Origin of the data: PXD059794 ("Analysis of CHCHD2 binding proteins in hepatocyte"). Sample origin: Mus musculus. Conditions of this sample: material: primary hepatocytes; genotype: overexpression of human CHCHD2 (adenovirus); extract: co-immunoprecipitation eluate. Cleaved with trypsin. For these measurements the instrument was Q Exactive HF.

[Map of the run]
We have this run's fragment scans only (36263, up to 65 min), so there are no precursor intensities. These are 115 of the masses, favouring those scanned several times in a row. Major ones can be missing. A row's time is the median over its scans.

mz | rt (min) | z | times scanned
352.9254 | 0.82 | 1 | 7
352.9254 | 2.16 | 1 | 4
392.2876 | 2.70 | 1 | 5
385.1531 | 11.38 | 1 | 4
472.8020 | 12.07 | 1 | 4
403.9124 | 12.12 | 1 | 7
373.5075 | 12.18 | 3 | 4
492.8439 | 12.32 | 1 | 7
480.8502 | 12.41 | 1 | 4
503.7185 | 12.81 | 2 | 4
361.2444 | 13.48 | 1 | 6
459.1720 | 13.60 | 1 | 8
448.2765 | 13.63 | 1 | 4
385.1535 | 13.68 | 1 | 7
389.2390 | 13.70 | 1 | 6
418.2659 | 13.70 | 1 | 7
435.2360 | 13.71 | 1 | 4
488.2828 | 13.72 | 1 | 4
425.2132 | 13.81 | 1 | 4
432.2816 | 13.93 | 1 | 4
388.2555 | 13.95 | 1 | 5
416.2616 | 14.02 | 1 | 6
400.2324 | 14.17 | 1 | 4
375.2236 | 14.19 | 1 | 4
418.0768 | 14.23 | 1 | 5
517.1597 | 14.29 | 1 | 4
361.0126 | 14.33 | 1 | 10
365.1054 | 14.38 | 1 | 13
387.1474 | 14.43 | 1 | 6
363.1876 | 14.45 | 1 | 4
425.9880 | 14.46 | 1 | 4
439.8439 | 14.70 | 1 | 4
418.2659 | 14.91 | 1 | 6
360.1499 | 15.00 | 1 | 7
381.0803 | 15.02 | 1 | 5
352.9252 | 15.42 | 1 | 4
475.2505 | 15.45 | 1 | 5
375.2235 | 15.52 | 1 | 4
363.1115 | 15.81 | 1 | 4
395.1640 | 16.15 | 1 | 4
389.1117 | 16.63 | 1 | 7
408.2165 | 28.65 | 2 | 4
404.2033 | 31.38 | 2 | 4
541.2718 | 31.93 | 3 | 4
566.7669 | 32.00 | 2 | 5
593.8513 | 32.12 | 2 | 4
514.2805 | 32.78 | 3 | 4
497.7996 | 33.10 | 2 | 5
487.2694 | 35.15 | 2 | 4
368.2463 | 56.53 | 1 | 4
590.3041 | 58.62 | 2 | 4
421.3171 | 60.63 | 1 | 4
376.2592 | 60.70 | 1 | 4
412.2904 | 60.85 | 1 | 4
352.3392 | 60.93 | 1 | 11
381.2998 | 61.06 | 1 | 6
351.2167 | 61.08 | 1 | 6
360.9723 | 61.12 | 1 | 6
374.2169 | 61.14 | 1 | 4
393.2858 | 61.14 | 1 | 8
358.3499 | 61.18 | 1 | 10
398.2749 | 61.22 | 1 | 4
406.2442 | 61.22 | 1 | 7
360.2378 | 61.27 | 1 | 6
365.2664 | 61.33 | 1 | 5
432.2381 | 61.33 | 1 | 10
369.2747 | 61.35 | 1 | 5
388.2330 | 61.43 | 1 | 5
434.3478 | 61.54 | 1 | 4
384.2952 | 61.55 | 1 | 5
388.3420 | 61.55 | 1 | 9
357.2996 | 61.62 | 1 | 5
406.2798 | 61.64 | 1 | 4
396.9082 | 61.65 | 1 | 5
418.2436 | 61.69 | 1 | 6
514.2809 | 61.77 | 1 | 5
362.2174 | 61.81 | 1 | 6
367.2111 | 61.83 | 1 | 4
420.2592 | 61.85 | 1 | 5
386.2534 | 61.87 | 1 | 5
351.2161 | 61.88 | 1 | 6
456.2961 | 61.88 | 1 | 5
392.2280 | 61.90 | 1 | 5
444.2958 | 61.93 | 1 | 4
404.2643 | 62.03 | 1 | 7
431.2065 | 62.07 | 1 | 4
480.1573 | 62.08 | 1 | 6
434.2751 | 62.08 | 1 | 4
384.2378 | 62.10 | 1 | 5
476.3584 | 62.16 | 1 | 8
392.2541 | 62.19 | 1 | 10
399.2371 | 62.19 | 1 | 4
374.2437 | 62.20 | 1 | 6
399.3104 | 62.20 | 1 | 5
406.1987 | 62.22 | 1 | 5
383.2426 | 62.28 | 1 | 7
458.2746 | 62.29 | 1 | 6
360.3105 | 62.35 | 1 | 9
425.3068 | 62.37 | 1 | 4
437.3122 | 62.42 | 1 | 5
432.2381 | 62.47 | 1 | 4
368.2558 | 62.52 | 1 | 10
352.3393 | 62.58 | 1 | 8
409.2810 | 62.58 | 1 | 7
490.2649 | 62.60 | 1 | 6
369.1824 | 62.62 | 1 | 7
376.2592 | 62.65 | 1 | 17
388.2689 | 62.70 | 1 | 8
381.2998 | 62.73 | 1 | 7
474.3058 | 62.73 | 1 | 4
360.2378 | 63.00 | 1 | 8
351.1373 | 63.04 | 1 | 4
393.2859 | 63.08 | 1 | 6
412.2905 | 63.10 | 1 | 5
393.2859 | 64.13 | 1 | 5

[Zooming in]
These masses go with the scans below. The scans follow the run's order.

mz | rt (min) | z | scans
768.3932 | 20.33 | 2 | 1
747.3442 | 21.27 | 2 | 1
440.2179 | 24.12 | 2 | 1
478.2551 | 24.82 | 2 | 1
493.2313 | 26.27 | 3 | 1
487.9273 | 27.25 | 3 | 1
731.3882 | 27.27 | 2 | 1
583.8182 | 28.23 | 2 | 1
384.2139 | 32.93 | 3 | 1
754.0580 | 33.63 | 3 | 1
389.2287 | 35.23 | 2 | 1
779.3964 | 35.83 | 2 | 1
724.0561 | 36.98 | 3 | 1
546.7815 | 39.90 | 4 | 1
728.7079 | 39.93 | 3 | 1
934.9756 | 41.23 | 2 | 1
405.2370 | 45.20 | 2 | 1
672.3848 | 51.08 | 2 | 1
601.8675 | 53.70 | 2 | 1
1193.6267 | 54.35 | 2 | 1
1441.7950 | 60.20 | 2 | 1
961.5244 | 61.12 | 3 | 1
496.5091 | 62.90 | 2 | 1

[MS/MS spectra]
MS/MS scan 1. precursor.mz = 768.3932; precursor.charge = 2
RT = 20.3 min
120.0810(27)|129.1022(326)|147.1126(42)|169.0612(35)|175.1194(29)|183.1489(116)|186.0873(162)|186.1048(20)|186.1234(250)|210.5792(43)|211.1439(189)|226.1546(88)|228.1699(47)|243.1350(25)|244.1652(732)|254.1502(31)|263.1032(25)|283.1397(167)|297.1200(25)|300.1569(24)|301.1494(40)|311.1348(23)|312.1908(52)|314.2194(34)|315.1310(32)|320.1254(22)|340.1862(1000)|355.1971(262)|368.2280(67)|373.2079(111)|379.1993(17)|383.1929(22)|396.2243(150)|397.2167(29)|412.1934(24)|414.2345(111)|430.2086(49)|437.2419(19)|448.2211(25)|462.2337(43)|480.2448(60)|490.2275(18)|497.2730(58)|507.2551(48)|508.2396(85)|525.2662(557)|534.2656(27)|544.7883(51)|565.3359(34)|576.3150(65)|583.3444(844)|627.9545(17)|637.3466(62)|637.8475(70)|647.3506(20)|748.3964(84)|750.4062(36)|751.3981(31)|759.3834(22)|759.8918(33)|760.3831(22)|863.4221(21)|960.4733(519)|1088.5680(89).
Assigned peaks:
175.1194 y1 +R
534.2656 y5
647.3506 y6 +L
748.3964 y7 +T
863.4221 y8 +D
960.4733 y9 +P
1088.5680 y10 +K
544.7883 y10++
637.3466 y12++ +GK
263.1032 b2 +FD
320.1254 b3 +G
448.2211 b4 +K
576.3150 b5 +K
430.2086 b4-H2O
759.3834 parent-H2O++
759.8918 parent-NH3++
120.0810 imm(F)
637.8475 y12++ iso1
Putative IDs:
* FDGKKPDTLGSNTR (confident)

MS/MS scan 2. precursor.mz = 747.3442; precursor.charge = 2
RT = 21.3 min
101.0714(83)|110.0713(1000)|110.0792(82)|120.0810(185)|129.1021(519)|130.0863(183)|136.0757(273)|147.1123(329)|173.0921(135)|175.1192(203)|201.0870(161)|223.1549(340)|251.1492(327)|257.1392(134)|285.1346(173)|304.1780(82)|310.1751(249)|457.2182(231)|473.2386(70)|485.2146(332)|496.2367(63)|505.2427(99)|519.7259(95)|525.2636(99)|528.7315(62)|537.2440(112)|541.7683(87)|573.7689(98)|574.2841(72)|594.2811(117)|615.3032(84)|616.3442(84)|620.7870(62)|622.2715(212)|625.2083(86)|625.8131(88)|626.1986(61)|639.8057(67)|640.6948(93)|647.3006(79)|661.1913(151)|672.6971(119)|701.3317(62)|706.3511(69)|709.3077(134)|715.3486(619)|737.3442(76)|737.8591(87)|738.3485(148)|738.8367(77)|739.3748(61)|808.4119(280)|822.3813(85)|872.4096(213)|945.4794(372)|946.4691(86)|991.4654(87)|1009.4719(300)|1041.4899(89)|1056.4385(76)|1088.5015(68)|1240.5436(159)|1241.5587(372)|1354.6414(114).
Assigned peaks:
147.1123 y1 +K
310.1751 y2 +Y
525.2636 y4 +SQ
872.4096 y7 +SIM[Oxidation]
1009.4719 y8 +H
505.2427 y8++
573.7689 y9++ +H
647.3006 y10++ +F
201.0870 b2 +AE
485.2146 b4 +FH
622.2715 b5 +H
709.3077 b6 +S
822.3813 b7 +I
1056.4385 b9 +M[Oxidation]S
528.7315 b9++
129.1021 y1-H2O
130.0863 y1-NH3
808.4119 y7-CH4SO
945.4794 y8-CH4SO
991.4654 y8-H2O
473.2386 y8-CH4SO++
496.2367 y8-H2O++
541.7683 y9-CH4SO++
615.3032 y10-CH4SO++
519.7259 b9-H2O++
173.0921 a2
457.2182 a4
715.3486 parent-CH4SO++
738.3485 parent-H2O++
738.8367 parent-NH3++
257.1392 internal FH-CO
285.1346 internal FH
101.0714 imm(Q)
110.0713 imm(H)
120.0810 imm(F)
136.0757 imm(Y)
Putative IDs:
* AEFHHSIM[Oxidation]SQYK (confident)

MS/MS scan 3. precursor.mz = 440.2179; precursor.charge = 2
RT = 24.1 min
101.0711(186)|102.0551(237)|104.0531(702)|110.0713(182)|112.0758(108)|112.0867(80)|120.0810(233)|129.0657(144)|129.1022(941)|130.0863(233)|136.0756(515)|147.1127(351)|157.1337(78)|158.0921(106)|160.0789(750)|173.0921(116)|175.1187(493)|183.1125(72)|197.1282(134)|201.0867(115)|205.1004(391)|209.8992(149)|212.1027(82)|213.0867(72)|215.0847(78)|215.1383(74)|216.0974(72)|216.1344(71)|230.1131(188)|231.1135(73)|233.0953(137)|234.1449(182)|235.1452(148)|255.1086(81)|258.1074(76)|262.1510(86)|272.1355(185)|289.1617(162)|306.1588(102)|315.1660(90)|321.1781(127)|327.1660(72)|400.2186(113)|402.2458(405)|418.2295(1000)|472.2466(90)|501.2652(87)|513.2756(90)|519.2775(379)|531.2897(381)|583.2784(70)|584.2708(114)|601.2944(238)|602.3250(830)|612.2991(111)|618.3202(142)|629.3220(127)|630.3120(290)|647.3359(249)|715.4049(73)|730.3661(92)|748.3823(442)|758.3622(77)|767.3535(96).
Assigned peaks:
147.1127 y1 +K
234.1449 y2 +S
321.1781 y3 +S
418.2295 y4 +P
519.2775 y5 +T
647.3359 y6 +Q
748.3823 y7 +T
233.0953 b2 +MT
129.1022 y1-H2O
130.0863 y1-NH3
216.1344 y2-H2O
400.2186 y4-H2O
501.2652 y5-H2O
629.3220 y6-H2O
630.3120 y6-NH3
315.1660 y6-H2O++
730.3661 y7-H2O
215.0847 b2-H2O
205.1004 a2
327.1660 internal QTP
101.0711 imm(Q)
104.0531 imm(M)
Putative IDs:
* MTQTPSSK (confident)

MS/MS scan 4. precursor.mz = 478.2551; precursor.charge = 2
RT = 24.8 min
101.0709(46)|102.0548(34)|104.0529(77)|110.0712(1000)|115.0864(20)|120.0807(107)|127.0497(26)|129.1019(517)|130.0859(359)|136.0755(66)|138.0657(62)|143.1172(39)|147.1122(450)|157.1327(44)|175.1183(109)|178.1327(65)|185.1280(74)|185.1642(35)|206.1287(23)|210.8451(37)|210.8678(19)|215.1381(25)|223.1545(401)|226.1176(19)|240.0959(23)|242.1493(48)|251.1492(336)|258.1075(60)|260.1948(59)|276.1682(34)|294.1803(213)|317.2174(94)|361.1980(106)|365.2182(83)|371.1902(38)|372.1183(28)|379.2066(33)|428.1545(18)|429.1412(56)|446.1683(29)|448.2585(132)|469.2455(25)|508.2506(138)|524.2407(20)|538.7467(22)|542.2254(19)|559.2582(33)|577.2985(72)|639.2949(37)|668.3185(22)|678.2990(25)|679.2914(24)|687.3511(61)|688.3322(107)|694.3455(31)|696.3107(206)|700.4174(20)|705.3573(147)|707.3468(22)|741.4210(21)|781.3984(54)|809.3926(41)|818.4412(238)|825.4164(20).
Assigned peaks:
147.1122 y1 +K
260.1948 y2 +L
317.2174 y3 +G
448.2585 y4 +M
577.2985 y5 +E
705.3573 y6 +Q
818.4412 y7 +L
251.1492 b2 +HL
379.2066 b3 +Q
508.2506 b4 +E
639.2949 b5 +M
696.3107 b6 +G
809.3926 b7 +L
129.1019 y1-H2O
130.0859 y1-NH3
687.3511 y6-H2O
688.3322 y6-NH3
361.1980 b3-H2O
678.2990 b6-H2O
223.1545 a2
668.3185 a6
781.3984 a7
469.2455 parent-H2O++
240.0959 internal QE-H2O
242.1493 internal LQ
258.1075 internal QE
371.1902 internal LQE
446.1683 internal QEMG
101.0709 imm(Q)
102.0548 imm(E)
104.0529 imm(M)
110.0712 imm(H)
Putative IDs:
* HLQEMGLK (confident)

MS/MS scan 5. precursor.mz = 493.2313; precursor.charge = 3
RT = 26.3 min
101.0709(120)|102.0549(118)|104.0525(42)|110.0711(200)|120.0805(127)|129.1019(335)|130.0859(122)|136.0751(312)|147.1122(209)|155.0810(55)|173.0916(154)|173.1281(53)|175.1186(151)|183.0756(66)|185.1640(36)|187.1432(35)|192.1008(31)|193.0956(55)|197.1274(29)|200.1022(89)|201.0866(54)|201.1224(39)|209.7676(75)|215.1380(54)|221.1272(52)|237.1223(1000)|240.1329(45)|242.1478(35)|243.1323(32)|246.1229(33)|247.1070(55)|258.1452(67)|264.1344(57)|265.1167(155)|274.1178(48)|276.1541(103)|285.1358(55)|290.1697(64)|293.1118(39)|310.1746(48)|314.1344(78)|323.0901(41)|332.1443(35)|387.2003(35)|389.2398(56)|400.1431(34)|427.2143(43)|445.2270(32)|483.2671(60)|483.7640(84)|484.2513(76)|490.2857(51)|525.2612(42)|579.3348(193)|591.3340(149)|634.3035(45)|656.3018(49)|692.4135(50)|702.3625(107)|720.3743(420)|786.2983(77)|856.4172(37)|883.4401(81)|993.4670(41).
Relative to scan 2, the neutral mass is about 16.00 Da lighter. The peaks in common include that scan's b2, y1, y2 and y4. Moved by the same mass: scan 2's y7 to 856.4172, y8 to 993.4670.
Assigned peaks:
147.1122 y1 +K
310.1746 y2 +Y
525.2612 y4 +SQ
656.3018 y5 +M
856.4172 y7 +SI
993.4670 y8 +H
201.0866 b2 +AE
129.1019 y1-H2O
130.0859 y1-NH3
183.0756 b2-H2O
173.0916 a2
101.0709 imm(Q)
102.0549 imm(E)
104.0525 imm(M)
110.0711 imm(H)
120.0805 imm(F)
136.0751 imm(Y)
Putative IDs:
* AEFHHSIMSQYK (probable)

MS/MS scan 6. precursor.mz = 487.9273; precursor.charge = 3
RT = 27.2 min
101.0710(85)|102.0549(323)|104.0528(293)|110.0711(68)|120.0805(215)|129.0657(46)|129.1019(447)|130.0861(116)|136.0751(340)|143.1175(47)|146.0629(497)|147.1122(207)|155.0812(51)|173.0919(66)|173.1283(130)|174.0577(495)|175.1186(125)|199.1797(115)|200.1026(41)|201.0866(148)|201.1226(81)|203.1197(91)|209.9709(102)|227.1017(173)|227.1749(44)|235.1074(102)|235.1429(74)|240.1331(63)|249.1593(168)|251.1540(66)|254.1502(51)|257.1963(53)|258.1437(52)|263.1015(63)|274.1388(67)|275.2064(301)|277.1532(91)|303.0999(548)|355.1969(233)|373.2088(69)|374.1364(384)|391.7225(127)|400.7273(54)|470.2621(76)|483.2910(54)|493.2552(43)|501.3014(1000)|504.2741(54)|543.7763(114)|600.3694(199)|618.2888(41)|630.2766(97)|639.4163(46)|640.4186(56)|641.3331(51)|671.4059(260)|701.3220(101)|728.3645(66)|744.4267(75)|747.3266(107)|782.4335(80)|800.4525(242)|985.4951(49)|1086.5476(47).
Assigned peaks:
147.1122 y1 +K
504.2741 y5
641.3331 y6 +H
728.3645 y7 +S
985.4951 y10 +GSL
493.2552 y10++
1086.5476 y11 +T
543.7763 y11++
277.1532 b2 +IY
129.1019 y1-H2O
130.0861 y1-NH3
201.1226 y2-NH3
249.1593 a2
101.0710 imm(Q)
110.0711 imm(H)
136.0751 imm(Y)
Putative IDs:
* IYVTGSLSHSAQAK (confident)

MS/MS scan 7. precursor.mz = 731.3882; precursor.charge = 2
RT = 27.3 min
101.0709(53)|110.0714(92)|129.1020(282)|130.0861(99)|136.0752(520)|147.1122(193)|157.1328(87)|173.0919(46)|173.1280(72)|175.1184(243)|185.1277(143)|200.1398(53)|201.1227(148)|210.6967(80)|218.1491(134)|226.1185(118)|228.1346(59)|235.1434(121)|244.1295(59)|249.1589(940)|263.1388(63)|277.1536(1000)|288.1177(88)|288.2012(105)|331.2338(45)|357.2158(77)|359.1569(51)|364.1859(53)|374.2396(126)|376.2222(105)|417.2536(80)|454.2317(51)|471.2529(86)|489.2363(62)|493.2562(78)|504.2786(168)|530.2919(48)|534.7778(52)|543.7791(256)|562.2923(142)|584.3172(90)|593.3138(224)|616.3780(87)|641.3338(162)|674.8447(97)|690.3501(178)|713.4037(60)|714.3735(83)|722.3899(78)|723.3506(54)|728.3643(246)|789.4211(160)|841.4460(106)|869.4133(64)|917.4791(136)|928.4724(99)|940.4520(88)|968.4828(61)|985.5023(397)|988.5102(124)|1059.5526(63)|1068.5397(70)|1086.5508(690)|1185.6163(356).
The same neutral mass as scan 6, in a different charge state and at about the same time. The peaks in common include that scan's y1, y5, y6, y7, y10, y10++, y11 and y11++.
Assigned peaks:
147.1122 y1 +K
218.1491 y2 +A
504.2786 y5 +SAQ
641.3338 y6 +H
728.3643 y7 +S
841.4460 y8 +L
985.5023 y10 +GS
493.2562 y10++
1086.5508 y11 +T
543.7791 y11++
1185.6163 y12 +V
593.3138 y12++
674.8447 y13++ +Y
277.1536 b2 +IY
376.2222 b3 +V
129.1020 y1-H2O
130.0861 y1-NH3
200.1398 y2-H2O
201.1227 y2-NH3
968.4828 y10-NH3
1068.5397 y11-H2O
534.7778 y11-H2O++
249.1589 a2
235.1434 internal YV-CO
263.1388 internal YV
364.1859 internal YVT
101.0709 imm(Q)
110.0714 imm(H)
136.0752 imm(Y)
Putative IDs:
* IYVTGSLSHSAQAK (confident)

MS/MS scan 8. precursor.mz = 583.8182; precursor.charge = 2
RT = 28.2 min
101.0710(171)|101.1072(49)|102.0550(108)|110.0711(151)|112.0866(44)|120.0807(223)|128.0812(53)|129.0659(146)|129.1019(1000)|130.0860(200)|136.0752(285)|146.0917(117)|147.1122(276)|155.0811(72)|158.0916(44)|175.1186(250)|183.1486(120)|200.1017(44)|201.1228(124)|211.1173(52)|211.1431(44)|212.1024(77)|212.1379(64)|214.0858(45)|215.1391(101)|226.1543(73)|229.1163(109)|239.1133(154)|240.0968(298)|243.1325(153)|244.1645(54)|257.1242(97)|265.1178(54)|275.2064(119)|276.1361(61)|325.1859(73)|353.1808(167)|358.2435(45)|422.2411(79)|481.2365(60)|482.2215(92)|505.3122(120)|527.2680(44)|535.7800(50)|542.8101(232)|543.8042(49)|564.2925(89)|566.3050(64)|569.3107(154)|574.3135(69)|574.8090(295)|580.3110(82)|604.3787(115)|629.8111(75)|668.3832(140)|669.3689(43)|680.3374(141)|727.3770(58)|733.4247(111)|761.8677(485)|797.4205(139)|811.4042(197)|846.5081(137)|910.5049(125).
Assigned peaks:
147.1122 y1 +K
275.2064 y2 +K
422.2411 y3 +M[Oxidation]
569.3107 y4 +F
668.3832 y5 +V
797.4205 y6 +E
910.5049 y7 +L
257.1242 b2 +QQ
129.1019 y1-H2O
130.0860 y1-NH3
358.2435 y3-CH4SO
505.3122 y4-CH4SO
604.3787 y5-CH4SO
733.4247 y6-CH4SO
846.5081 y7-CH4SO
239.1133 b2-H2O
240.0968 b2-NH3
353.1808 b3-NH3
481.2365 b4-H2O
482.2215 b4-NH3
580.3110 b5-H2O
727.3770 b6-H2O
101.0710 a1
574.8090 parent-H2O++
101.1072 imm(K)
102.0550 imm(E)
120.0807 imm(F)
Putative IDs:
* QQLEVFM[Oxidation]KK (confident)

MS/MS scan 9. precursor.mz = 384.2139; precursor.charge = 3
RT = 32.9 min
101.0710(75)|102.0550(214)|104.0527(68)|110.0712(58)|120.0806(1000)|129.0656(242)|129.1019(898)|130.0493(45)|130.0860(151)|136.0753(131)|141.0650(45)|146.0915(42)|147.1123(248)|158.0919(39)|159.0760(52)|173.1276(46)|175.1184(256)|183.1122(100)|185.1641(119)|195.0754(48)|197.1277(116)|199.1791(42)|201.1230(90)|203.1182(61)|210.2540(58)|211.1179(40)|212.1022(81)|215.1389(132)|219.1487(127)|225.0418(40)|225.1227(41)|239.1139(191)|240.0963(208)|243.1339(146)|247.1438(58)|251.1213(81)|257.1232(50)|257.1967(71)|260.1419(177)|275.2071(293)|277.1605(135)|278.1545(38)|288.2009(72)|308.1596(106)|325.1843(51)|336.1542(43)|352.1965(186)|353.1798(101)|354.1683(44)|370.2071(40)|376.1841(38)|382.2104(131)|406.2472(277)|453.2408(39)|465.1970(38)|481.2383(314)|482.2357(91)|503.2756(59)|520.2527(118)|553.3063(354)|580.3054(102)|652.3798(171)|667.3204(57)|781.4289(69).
Relative to scan 8, this peptide measures about 16.00 Da lighter. Recurring here: scan 8's b2, y1 and y2. Moved by the same mass: scan 8's y3 to 406.2472, y5 to 652.3798, y6 to 781.4289.
Assigned peaks:
147.1123 y1 +K
275.2071 y2 +K
406.2472 y3 +M
277.1605 y4++ +F
652.3798 y5 +V
781.4289 y6 +E
257.1232 b2 +QQ
370.2071 b3 +L
129.1019 y1-H2O
130.0860 y1-NH3
257.1967 y2-H2O
382.2104 y6-H2O++
503.2756 y8-NH3++
239.1139 b2-H2O
240.0963 b2-NH3
352.1965 b3-H2O
353.1798 b3-NH3
481.2383 b4-H2O
580.3054 b5-H2O
101.0710 a1
215.1389 internal LE-CO
219.1487 internal VF-CO
225.1227 internal LE-H2O
243.1339 internal LE
247.1438 internal VF
260.1419 internal MK
376.1841 internal EVF
102.0550 imm(E)
104.0527 imm(M)
120.0806 imm(F)
Putative IDs:
* QQLEVFMKK (confident)

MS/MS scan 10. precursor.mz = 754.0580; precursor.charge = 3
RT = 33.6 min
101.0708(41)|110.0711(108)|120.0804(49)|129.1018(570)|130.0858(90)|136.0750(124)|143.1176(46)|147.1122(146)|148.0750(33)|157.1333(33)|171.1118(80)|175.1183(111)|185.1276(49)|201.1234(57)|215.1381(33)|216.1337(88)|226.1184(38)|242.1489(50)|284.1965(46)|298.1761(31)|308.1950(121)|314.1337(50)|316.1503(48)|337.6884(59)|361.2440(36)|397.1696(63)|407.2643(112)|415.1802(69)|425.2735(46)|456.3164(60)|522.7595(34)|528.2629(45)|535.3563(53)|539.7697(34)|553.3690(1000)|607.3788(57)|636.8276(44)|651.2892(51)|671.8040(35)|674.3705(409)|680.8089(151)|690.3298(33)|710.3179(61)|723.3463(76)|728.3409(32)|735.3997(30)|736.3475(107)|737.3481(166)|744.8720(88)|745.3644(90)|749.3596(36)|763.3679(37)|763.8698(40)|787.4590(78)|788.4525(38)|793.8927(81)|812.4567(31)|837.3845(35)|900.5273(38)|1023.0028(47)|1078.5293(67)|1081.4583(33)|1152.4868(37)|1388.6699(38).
Assigned peaks:
147.1122 y1 +K
361.2440 y3 +TI
674.3705 y6 +PTD
337.6884 y6++
787.4590 y7 +I
900.5273 y8 +I
1388.6699 y13
763.3679 y14++ +H
1023.0028 y18++
216.1337 b2 +SK
735.3997 b6
522.7595 b9++ +HGD
680.8089 b12++ +NSD
737.3481 b13++ +I
793.8927 b14++ +I
129.1018 y1-H2O
130.0858 y1-NH3
1078.5293 y19-NH3++
671.8040 b12-H2O++
728.3409 b13-H2O++
314.1337 internal PTD
316.1503 internal SDI
415.1802 internal PTDT
425.2735 internal IIPT
528.2629 internal PTDTI
110.0711 imm(H)
136.0750 imm(Y)
763.8698 y14++ iso1
Putative IDs:
* SKKDYLHGDNSDIIPTDTIK (probable)

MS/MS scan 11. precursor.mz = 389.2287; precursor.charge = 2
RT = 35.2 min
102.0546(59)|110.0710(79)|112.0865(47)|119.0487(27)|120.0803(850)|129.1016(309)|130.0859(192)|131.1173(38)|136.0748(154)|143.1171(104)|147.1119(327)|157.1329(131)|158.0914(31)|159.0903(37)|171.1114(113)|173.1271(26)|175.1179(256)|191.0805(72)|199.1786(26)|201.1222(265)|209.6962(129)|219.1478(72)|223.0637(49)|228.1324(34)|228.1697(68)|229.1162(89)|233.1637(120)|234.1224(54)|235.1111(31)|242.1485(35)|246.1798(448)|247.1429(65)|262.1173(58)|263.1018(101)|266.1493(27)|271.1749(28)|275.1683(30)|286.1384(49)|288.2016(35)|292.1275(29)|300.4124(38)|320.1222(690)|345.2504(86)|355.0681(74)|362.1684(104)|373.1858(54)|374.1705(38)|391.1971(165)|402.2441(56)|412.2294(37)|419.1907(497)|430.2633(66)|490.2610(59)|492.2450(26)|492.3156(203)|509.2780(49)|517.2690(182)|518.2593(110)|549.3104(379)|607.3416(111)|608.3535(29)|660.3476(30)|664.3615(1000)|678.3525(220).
Assigned peaks:
147.1119 y1 +K
246.1798 y2 +V
345.2504 y3 +V
492.3156 y4 +F
607.3416 y5 +D
664.3615 y6 +G
171.1114 b2 +IG
286.1384 b3 +D
129.1016 y1-H2O
130.0859 y1-NH3
228.1697 y2-H2O
143.1171 a2
320.1222 internal GDF
362.1684 internal DFV
419.1907 internal GDFV
120.0803 imm(F)
Putative IDs:
* IGDFVVK (confident)

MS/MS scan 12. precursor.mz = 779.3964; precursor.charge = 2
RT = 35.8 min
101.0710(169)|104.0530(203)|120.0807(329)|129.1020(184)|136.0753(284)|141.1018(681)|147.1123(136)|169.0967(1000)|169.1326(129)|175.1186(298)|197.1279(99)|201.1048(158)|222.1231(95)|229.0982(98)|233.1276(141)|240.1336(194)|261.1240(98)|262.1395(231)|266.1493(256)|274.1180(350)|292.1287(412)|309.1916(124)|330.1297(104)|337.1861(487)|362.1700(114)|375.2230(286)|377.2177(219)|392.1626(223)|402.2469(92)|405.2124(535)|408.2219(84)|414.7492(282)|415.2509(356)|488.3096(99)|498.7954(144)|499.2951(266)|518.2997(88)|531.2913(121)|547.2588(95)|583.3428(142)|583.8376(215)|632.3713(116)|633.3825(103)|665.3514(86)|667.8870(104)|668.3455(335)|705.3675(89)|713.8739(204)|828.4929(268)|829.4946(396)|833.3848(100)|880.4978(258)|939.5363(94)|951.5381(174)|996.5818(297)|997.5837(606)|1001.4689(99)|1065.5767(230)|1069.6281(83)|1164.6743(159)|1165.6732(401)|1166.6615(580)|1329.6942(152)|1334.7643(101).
Assigned peaks:
175.1186 y1 +R
402.2469 y3 +VQ
531.2913 y4 +E
668.3455 y5 +H
880.4978 y7 +VI
951.5381 y8 +A
1065.5767 y9 +N
1329.6942 y11 +YT
665.3514 y11++
713.8739 y12++ +P
229.0982 b2 +MP
392.1626 b3 +Y
705.3675 y12-NH3++
201.1048 a2
362.1700 internal PYT
101.0710 imm(Q)
104.0530 imm(M)
136.0753 imm(Y)
Putative IDs:
* MPYTNAVIHEVQR (confident)
Looks chimeric with: FGQDDVVAPAPAPAPAPVVETKR (3+), giving y5 632.3713, y7 828.4929, y9 996.5818, y11 1164.6743

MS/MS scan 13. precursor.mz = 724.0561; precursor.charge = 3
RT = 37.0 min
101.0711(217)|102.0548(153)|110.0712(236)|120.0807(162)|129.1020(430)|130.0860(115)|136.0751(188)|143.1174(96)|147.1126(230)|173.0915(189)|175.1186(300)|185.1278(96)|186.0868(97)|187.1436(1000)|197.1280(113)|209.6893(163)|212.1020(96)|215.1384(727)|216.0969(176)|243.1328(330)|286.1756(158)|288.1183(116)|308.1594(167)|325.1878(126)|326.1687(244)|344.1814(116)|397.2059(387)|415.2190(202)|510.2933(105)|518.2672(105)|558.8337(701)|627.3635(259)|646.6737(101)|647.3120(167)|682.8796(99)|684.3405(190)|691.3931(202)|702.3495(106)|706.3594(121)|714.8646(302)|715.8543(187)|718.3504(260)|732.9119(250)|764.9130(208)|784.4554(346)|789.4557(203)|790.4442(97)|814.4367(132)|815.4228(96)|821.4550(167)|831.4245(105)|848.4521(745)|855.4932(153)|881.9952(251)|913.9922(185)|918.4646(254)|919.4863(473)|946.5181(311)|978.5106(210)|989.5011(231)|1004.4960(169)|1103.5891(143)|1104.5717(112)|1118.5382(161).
Assigned peaks:
175.1186 y1 +R
558.8337 y11++
627.3635 y12++ +H
691.3931 y13++ +Q
764.9130 y14++ +M[Oxidation]
821.4550 y15++ +L
913.9922 y17++ +GQ
978.5106 y18++ +E
215.1384 b2 +TL
344.1814 b3 +E
682.8796 y13-NH3++
732.9119 y14-CH4SO++
789.4557 y15-CH4SO++
881.9952 y17-CH4SO++
946.5181 y18-CH4SO++
197.1280 b2-H2O
326.1687 b3-H2O
187.1436 a2
325.1878 internal PGLG
101.0711 imm(Q)
102.0548 imm(E)
110.0712 imm(H)
Putative IDs:
* TLEGQLM[Oxidation]QHPGLGIPRPGPR (probable)

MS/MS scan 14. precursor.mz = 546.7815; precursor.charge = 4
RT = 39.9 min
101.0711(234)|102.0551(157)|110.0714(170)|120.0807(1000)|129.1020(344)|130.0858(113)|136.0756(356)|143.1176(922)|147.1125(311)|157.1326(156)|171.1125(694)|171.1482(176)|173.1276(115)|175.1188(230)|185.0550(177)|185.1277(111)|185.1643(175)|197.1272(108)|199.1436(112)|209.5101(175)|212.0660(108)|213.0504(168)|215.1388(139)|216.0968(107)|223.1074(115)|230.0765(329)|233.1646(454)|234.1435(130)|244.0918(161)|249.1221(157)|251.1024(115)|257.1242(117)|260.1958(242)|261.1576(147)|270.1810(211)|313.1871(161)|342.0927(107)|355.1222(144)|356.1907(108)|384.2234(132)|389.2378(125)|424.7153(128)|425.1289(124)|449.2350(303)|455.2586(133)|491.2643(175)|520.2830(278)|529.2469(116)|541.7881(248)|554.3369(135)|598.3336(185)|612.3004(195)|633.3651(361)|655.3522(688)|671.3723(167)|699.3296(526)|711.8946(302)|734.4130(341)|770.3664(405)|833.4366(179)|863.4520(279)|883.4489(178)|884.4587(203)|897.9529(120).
Assigned peaks:
175.1188 y1 +R
491.2643 y8++
541.7881 y9++ +T
598.3336 y10++ +L
655.3522 y11++ +N
711.8946 y12++ +I
833.4366 y14++ +NE
897.9529 y15++ +E
261.1576 b2 +LF
233.1646 a2
102.0551 imm(E)
110.0714 imm(H)
120.0807 imm(F)
Putative IDs:
* LFEENEINLTHIESRPSR (confident)

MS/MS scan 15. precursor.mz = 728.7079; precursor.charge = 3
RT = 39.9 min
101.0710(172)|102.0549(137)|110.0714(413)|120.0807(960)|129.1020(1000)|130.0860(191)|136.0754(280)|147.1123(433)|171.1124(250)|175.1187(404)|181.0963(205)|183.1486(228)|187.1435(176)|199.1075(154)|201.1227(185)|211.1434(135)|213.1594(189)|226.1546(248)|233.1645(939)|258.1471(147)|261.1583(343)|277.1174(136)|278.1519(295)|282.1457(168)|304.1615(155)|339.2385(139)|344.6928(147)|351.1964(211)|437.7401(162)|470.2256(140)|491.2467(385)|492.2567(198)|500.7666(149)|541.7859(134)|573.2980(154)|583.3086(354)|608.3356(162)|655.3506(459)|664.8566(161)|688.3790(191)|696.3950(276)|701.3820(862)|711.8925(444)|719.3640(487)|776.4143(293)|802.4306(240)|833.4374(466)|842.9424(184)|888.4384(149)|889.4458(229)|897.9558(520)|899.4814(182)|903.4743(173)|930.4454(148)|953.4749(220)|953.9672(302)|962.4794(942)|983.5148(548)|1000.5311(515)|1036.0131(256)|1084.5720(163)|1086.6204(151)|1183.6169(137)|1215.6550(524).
The same neutral mass as scan 14, in a different charge state and at about the same time. The peaks in common include scan 14's b2, y1, y9++, y11++, y12++, y14++ and y15++.
Assigned peaks:
175.1187 y1 +R
541.7859 y9++
655.3506 y11++ +NL
711.8925 y12++ +I
776.4143 y13++ +E
833.4374 y14++ +N
897.9558 y15++ +E
962.4794 y16++ +E
1036.0131 y17++ +F
261.1583 b2 +LF
889.4458 y15-NH3++
953.9672 y16-NH3++
953.4749 b16-NH3++
233.1645 a2
102.0549 imm(E)
110.0714 imm(H)
120.0807 imm(F)
Putative IDs:
* LFEENEINLTHIESRPSR (confident)
Looks chimeric with: KPLPDHVSIVEPKDEILPTTPISEQK (4+), giving y1 147.1123, b2 226.1546, b3 339.2385, y4 491.2467, b6 688.3790, y6 701.3820, y7 802.4306, y8 903.4743, y9 1000.5311

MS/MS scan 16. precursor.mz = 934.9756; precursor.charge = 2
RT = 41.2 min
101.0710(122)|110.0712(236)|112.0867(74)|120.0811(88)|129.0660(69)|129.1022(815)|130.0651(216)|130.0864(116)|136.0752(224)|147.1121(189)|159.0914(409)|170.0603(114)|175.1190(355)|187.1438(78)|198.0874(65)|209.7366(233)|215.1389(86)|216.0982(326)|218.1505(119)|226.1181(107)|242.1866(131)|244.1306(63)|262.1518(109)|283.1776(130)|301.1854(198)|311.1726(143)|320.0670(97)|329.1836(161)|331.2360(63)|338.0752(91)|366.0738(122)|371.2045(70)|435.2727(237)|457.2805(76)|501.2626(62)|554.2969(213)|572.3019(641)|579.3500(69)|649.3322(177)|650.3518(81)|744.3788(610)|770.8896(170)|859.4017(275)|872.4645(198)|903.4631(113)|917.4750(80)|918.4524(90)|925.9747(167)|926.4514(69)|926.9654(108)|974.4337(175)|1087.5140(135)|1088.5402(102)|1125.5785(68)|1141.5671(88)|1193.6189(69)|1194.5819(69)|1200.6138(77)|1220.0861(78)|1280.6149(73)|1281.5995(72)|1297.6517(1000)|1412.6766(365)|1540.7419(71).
Assigned peaks:
175.1190 y1 +R
435.2727 y3 +FI
744.3788 y6 +HGD
859.4017 y7 +D
974.4337 y8 +D
1087.5140 y9 +L
1200.6138 y10 +L
1297.6517 y11 +P
649.3322 y11++
1412.6766 y12 +D
770.8896 y13++ +K
129.0660 b2 +AG
216.0982 b3 +S
329.1836 b4 +L
457.2805 b5 +K
572.3019 b6 +D
1125.5785 b11
1280.6149 y11-NH3
198.0874 b3-H2O
311.1726 b4-H2O
554.2969 b6-H2O
101.0710 a2
301.1854 a4
925.9747 parent-H2O++
926.4514 parent-NH3++
242.1866 internal LK
244.1306 internal KD
110.0712 imm(H)
112.0867 imm(R-NH3)
120.0811 imm(F)
Putative IDs:
* AGSLKDPLLDDHGDFIR (confident)

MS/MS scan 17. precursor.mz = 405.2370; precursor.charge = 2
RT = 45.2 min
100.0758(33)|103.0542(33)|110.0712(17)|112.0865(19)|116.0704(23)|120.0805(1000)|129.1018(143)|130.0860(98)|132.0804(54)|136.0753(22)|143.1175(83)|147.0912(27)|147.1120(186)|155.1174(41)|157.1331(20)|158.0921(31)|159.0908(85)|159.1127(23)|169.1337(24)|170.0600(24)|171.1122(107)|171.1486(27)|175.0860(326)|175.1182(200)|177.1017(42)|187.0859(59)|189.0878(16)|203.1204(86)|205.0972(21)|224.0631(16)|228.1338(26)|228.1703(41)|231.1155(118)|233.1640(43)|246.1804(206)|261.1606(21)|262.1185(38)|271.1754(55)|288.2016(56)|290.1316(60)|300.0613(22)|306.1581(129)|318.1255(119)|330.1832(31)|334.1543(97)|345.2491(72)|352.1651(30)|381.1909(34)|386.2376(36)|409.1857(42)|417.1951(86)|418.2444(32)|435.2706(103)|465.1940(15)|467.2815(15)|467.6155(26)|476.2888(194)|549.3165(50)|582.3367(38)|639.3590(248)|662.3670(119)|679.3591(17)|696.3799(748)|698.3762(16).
Assigned peaks:
175.1182 y1 +R
288.2016 y2 +I
435.2706 y3 +F
582.3367 y4 +F
639.3590 y5 +G
696.3799 y6 +G
171.1122 b2 +LG
228.1338 b3 +G
158.0921 y1-NH3
271.1754 y2-NH3
418.2444 y3-NH3
679.3591 y6-NH3
143.1175 a2
177.1017 internal GF-CO
205.0972 internal GF
233.1640 internal FI-CO
261.1606 internal FI
262.1185 internal GGF
352.1651 internal GFF
409.1857 internal GGFF
112.0865 imm(R-NH3)
120.0805 imm(F)
Putative IDs:
* LGGFFIR (confident)

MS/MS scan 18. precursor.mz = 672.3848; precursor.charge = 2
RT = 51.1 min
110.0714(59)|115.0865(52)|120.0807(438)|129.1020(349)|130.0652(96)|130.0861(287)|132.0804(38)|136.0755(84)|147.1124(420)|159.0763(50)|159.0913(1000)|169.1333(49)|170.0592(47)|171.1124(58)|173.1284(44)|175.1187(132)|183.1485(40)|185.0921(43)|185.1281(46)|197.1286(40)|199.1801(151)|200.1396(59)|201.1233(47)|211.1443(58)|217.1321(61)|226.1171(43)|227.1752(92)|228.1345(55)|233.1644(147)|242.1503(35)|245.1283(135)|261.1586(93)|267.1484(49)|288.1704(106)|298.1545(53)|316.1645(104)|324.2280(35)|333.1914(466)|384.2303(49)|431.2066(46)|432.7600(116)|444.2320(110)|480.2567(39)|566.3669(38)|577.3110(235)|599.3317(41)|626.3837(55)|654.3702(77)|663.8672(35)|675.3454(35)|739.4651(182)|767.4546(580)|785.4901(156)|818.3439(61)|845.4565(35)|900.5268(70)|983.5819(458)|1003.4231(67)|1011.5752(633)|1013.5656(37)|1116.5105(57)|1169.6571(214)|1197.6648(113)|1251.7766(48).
Assigned peaks:
147.1124 y1 +K
333.1914 y2 +W
480.2567 y3 +F
577.3110 y4 +P
900.5268 y7 +PLL
444.2320 b3 +WTR
654.3702 b5 +PL
767.4546 b6 +L
384.2303 b6++
432.7600 b7++ +P
1011.5752 b8 +F
1197.6648 b9 +W
599.3317 b9++
129.1020 y1-H2O
130.0861 y1-NH3
316.1645 y2-NH3
983.5819 a8
1169.6571 a9
663.8672 parent-NH3++
183.1485 internal PL-CO
199.1801 internal LL-CO
211.1443 internal PL
217.1321 internal PF-CO
227.1752 internal LL
245.1283 internal PF
324.2280 internal PLL
431.2066 internal PFW
120.0807 imm(F)
159.0913 imm(W)
Putative IDs:
* WTRPLLPFWK (confident)

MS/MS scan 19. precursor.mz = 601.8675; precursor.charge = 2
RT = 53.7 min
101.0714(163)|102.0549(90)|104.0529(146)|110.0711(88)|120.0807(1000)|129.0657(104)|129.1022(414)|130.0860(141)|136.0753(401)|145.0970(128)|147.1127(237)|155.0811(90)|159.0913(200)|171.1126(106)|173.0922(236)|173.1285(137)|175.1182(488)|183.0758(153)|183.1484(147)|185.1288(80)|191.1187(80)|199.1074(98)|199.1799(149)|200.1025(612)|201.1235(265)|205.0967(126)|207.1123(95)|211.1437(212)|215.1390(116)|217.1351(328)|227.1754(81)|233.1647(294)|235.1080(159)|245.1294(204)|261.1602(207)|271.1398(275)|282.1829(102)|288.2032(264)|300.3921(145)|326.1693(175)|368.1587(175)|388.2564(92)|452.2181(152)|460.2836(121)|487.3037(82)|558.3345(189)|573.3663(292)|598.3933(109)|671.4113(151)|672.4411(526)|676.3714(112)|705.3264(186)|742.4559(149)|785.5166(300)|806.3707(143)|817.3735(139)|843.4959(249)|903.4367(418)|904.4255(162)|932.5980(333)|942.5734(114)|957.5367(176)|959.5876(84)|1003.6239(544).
Assigned peaks:
175.1182 y1 +R
288.2032 y2 +L
460.2836 y4 +TA
573.3663 y5 +L
672.4411 y6 +V
785.5166 y7 +L
932.5980 y8 +F
1003.6239 y9 +A
200.1025 b2 +AQ
271.1398 b3 +A
183.0758 b2-NH3
101.0714 imm(Q)
120.0807 imm(F)
Putative IDs:
* AQAFLVLTALR (confident)

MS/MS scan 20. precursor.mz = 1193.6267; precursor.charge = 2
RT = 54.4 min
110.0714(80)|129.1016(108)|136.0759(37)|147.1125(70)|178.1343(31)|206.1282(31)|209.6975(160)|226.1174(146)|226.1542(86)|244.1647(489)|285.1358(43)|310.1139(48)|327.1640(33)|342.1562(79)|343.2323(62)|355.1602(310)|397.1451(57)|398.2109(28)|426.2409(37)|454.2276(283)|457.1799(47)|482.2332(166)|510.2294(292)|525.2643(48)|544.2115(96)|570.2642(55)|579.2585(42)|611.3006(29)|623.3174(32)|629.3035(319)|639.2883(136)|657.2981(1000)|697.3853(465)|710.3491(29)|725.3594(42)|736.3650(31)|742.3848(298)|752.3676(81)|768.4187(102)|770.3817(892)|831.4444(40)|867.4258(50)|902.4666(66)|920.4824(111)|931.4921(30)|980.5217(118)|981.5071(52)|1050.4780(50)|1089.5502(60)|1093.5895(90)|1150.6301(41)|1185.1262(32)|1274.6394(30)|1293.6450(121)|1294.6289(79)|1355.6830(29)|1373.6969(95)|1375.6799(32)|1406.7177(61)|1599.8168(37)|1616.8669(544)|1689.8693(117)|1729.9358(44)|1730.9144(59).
Assigned peaks:
147.1125 y1 +K
244.1647 y2 +P
343.2323 y3 +V
697.3853 y6 +PQE
768.4187 y7 +A
931.4921 y8 +Y
1089.5502 y10 +GT
1293.6450 y12 +GF
1406.7177 y13 +L
1616.8669 y15 +PI
1729.9358 y16 +I
510.2294 b5
657.2981 b6 +F
770.3817 b7 +I
867.4258 b8 +P
980.5217 b9 +I
1093.5895 b10 +L
1150.6301 b11 +G
1689.8693 b16
129.1016 y1-H2O
226.1542 y2-H2O
1599.8168 y15-NH3
355.1602 b4-H2O
639.2883 b6-H2O
752.3676 b7-H2O
482.2332 a5
629.3035 a6
742.3848 a7
1185.1262 parent-NH3++
226.1174 internal PQ
285.1358 internal HF
310.1139 internal DGH
342.1562 internal GHF
397.1451 internal SDGH
454.2276 internal PQEV
457.1799 internal DGHF
110.0714 imm(H)
136.0759 imm(Y)
Putative IDs:
* LSDGHFIPILGFGTYAPQEVPK (confident)

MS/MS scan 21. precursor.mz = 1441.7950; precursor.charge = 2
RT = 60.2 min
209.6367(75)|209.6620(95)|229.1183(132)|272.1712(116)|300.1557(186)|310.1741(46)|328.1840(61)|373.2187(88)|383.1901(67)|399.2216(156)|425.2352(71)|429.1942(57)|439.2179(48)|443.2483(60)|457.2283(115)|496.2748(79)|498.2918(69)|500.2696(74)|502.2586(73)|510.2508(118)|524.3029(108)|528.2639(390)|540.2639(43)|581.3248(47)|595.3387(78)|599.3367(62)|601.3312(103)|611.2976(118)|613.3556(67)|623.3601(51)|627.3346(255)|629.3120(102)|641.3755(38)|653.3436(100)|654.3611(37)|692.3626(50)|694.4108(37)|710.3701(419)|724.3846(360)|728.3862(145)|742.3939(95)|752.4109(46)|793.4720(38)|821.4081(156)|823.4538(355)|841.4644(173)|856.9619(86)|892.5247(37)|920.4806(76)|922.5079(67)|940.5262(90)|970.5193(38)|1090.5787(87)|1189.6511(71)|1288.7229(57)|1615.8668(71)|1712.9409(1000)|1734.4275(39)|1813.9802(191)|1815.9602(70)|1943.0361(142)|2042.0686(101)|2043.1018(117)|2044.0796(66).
Assigned peaks:
272.1712 y2 +PR
373.2187 y3 +T
502.2586 y4 +E
601.3312 y5 +V
821.4081 y7 +GY
920.4806 y8 +V
1090.5787 y10 +GI
1189.6511 y11 +V
1288.7229 y12 +V
694.4108 y13++ +V
1615.8668 y15 +PM
1712.9409 y16 +P
856.9619 y16++
1813.9802 y17 +T
1943.0361 y18 +E
2042.0686 y19 +V
229.1183 b2 +EV
328.1840 b3 +V
457.2283 b4 +E
528.2639 b5 +A
627.3346 b6 +V
728.3862 b7 +T
841.4644 b8 +I
940.5262 b9 +V
310.1741 b3-H2O
439.2179 b4-H2O
510.2508 b5-H2O
710.3701 b7-H2O
823.4538 b8-H2O
922.5079 b9-H2O
500.2696 a5
599.3367 a6
300.1557 internal VEA
399.2216 internal VVEA
443.2483 internal TIVE
623.3601 internal PPMVVV
Putative IDs:
* EVVEAVTIVETPPMVVVGIVGYVETPR (probable)

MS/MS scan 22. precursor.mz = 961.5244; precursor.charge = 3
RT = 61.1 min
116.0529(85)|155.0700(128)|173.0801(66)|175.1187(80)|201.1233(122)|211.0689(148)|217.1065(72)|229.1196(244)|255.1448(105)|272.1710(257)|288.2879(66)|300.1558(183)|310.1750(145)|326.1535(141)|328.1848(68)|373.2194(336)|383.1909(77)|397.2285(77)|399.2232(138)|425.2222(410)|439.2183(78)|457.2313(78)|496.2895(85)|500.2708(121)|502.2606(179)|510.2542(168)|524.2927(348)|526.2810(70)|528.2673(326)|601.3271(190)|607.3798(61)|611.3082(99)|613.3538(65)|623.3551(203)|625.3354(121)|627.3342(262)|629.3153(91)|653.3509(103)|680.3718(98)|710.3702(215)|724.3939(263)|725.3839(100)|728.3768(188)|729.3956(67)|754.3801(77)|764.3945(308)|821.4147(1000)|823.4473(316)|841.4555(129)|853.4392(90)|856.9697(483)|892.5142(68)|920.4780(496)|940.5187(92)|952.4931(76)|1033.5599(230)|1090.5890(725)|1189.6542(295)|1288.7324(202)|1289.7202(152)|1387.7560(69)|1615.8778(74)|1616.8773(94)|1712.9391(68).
The same neutral mass as scan 21, at another charge. Recurring here: scan 21's y7, y8, y10, y11, y12, y15, y16 and y16++.
Assigned peaks:
175.1187 y1 +R
272.1710 y2 +P
373.2194 y3 +T
502.2606 y4 +E
601.3271 y5 +V
764.3945 y6 +Y
821.4147 y7 +G
920.4780 y8 +V
1033.5599 y9 +I
1090.5890 y10 +G
1189.6542 y11 +V
1288.7324 y12 +V
1615.8778 y15 +PMV
1712.9391 y16 +P
856.9697 y16++
229.1196 b2 +EV
328.1848 b3 +V
457.2313 b4 +E
528.2673 b5 +A
627.3342 b6 +V
728.3768 b7 +T
841.4555 b8 +I
940.5187 b9 +V
255.1448 y2-NH3
310.1750 b3-H2O
439.2183 b4-H2O
510.2542 b5-H2O
710.3702 b7-H2O
823.4473 b8-H2O
201.1233 a2
500.2708 a5
300.1558 internal VEA
326.1535 internal PPM
399.2232 internal VVEA
425.2222 internal PPMV
524.2927 internal PPMVV
623.3551 internal PPMVVV
1616.8773 y15 iso1
Putative IDs:
* EVVEAVTIVETPPMVVVGIVGYVETPR (confident)

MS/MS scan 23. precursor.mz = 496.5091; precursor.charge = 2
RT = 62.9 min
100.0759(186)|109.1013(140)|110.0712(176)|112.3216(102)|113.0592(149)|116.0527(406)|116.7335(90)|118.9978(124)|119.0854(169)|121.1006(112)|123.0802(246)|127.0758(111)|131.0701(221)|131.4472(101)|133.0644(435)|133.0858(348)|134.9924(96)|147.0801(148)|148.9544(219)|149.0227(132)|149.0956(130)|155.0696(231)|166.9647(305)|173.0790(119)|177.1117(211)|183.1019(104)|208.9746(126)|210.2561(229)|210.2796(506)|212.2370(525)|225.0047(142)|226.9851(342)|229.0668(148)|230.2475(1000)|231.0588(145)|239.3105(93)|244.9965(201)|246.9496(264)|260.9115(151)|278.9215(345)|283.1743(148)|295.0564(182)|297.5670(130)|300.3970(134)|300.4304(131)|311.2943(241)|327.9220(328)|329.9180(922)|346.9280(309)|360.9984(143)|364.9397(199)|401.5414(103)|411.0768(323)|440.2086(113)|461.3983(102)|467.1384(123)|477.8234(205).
Assigned peaks: none made
Putative IDs: no peptide assigned

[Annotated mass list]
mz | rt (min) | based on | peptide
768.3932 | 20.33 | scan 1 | FDGKKPDTLGSNTR
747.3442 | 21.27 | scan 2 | AEFHHSIM[Oxidation]SQYK
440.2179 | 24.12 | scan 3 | MTQTPSSK
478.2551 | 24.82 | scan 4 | HLQEMGLK
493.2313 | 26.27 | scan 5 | AEFHHSIMSQYK
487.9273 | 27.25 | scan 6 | IYVTGSLSHSAQAK
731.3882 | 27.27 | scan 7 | IYVTGSLSHSAQAK
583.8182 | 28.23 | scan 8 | QQLEVFM[Oxidation]KK
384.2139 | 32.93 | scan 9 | QQLEVFMKK
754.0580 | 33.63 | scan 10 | SKKDYLHGDNSDIIPTDTIK
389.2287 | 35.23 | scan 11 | IGDFVVK
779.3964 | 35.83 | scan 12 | MPYTNAVIHEVQR
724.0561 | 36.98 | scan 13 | TLEGQLM[Oxidation]QHPGLGIPRPGPR
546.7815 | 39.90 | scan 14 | LFEENEINLTHIESRPSR
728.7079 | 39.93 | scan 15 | LFEENEINLTHIESRPSR
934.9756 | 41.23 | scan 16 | AGSLKDPLLDDHGDFIR
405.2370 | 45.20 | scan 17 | LGGFFIR
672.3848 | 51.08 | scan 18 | WTRPLLPFWK
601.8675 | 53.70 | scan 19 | AQAFLVLTALR
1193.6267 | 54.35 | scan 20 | LSDGHFIPILGFGTYAPQEVPK
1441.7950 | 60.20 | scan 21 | EVVEAVTIVETPPMVVVGIVGYVETPR
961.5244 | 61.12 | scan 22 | EVVEAVTIVETPPMVVVGIVGYVETPR
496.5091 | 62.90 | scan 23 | no label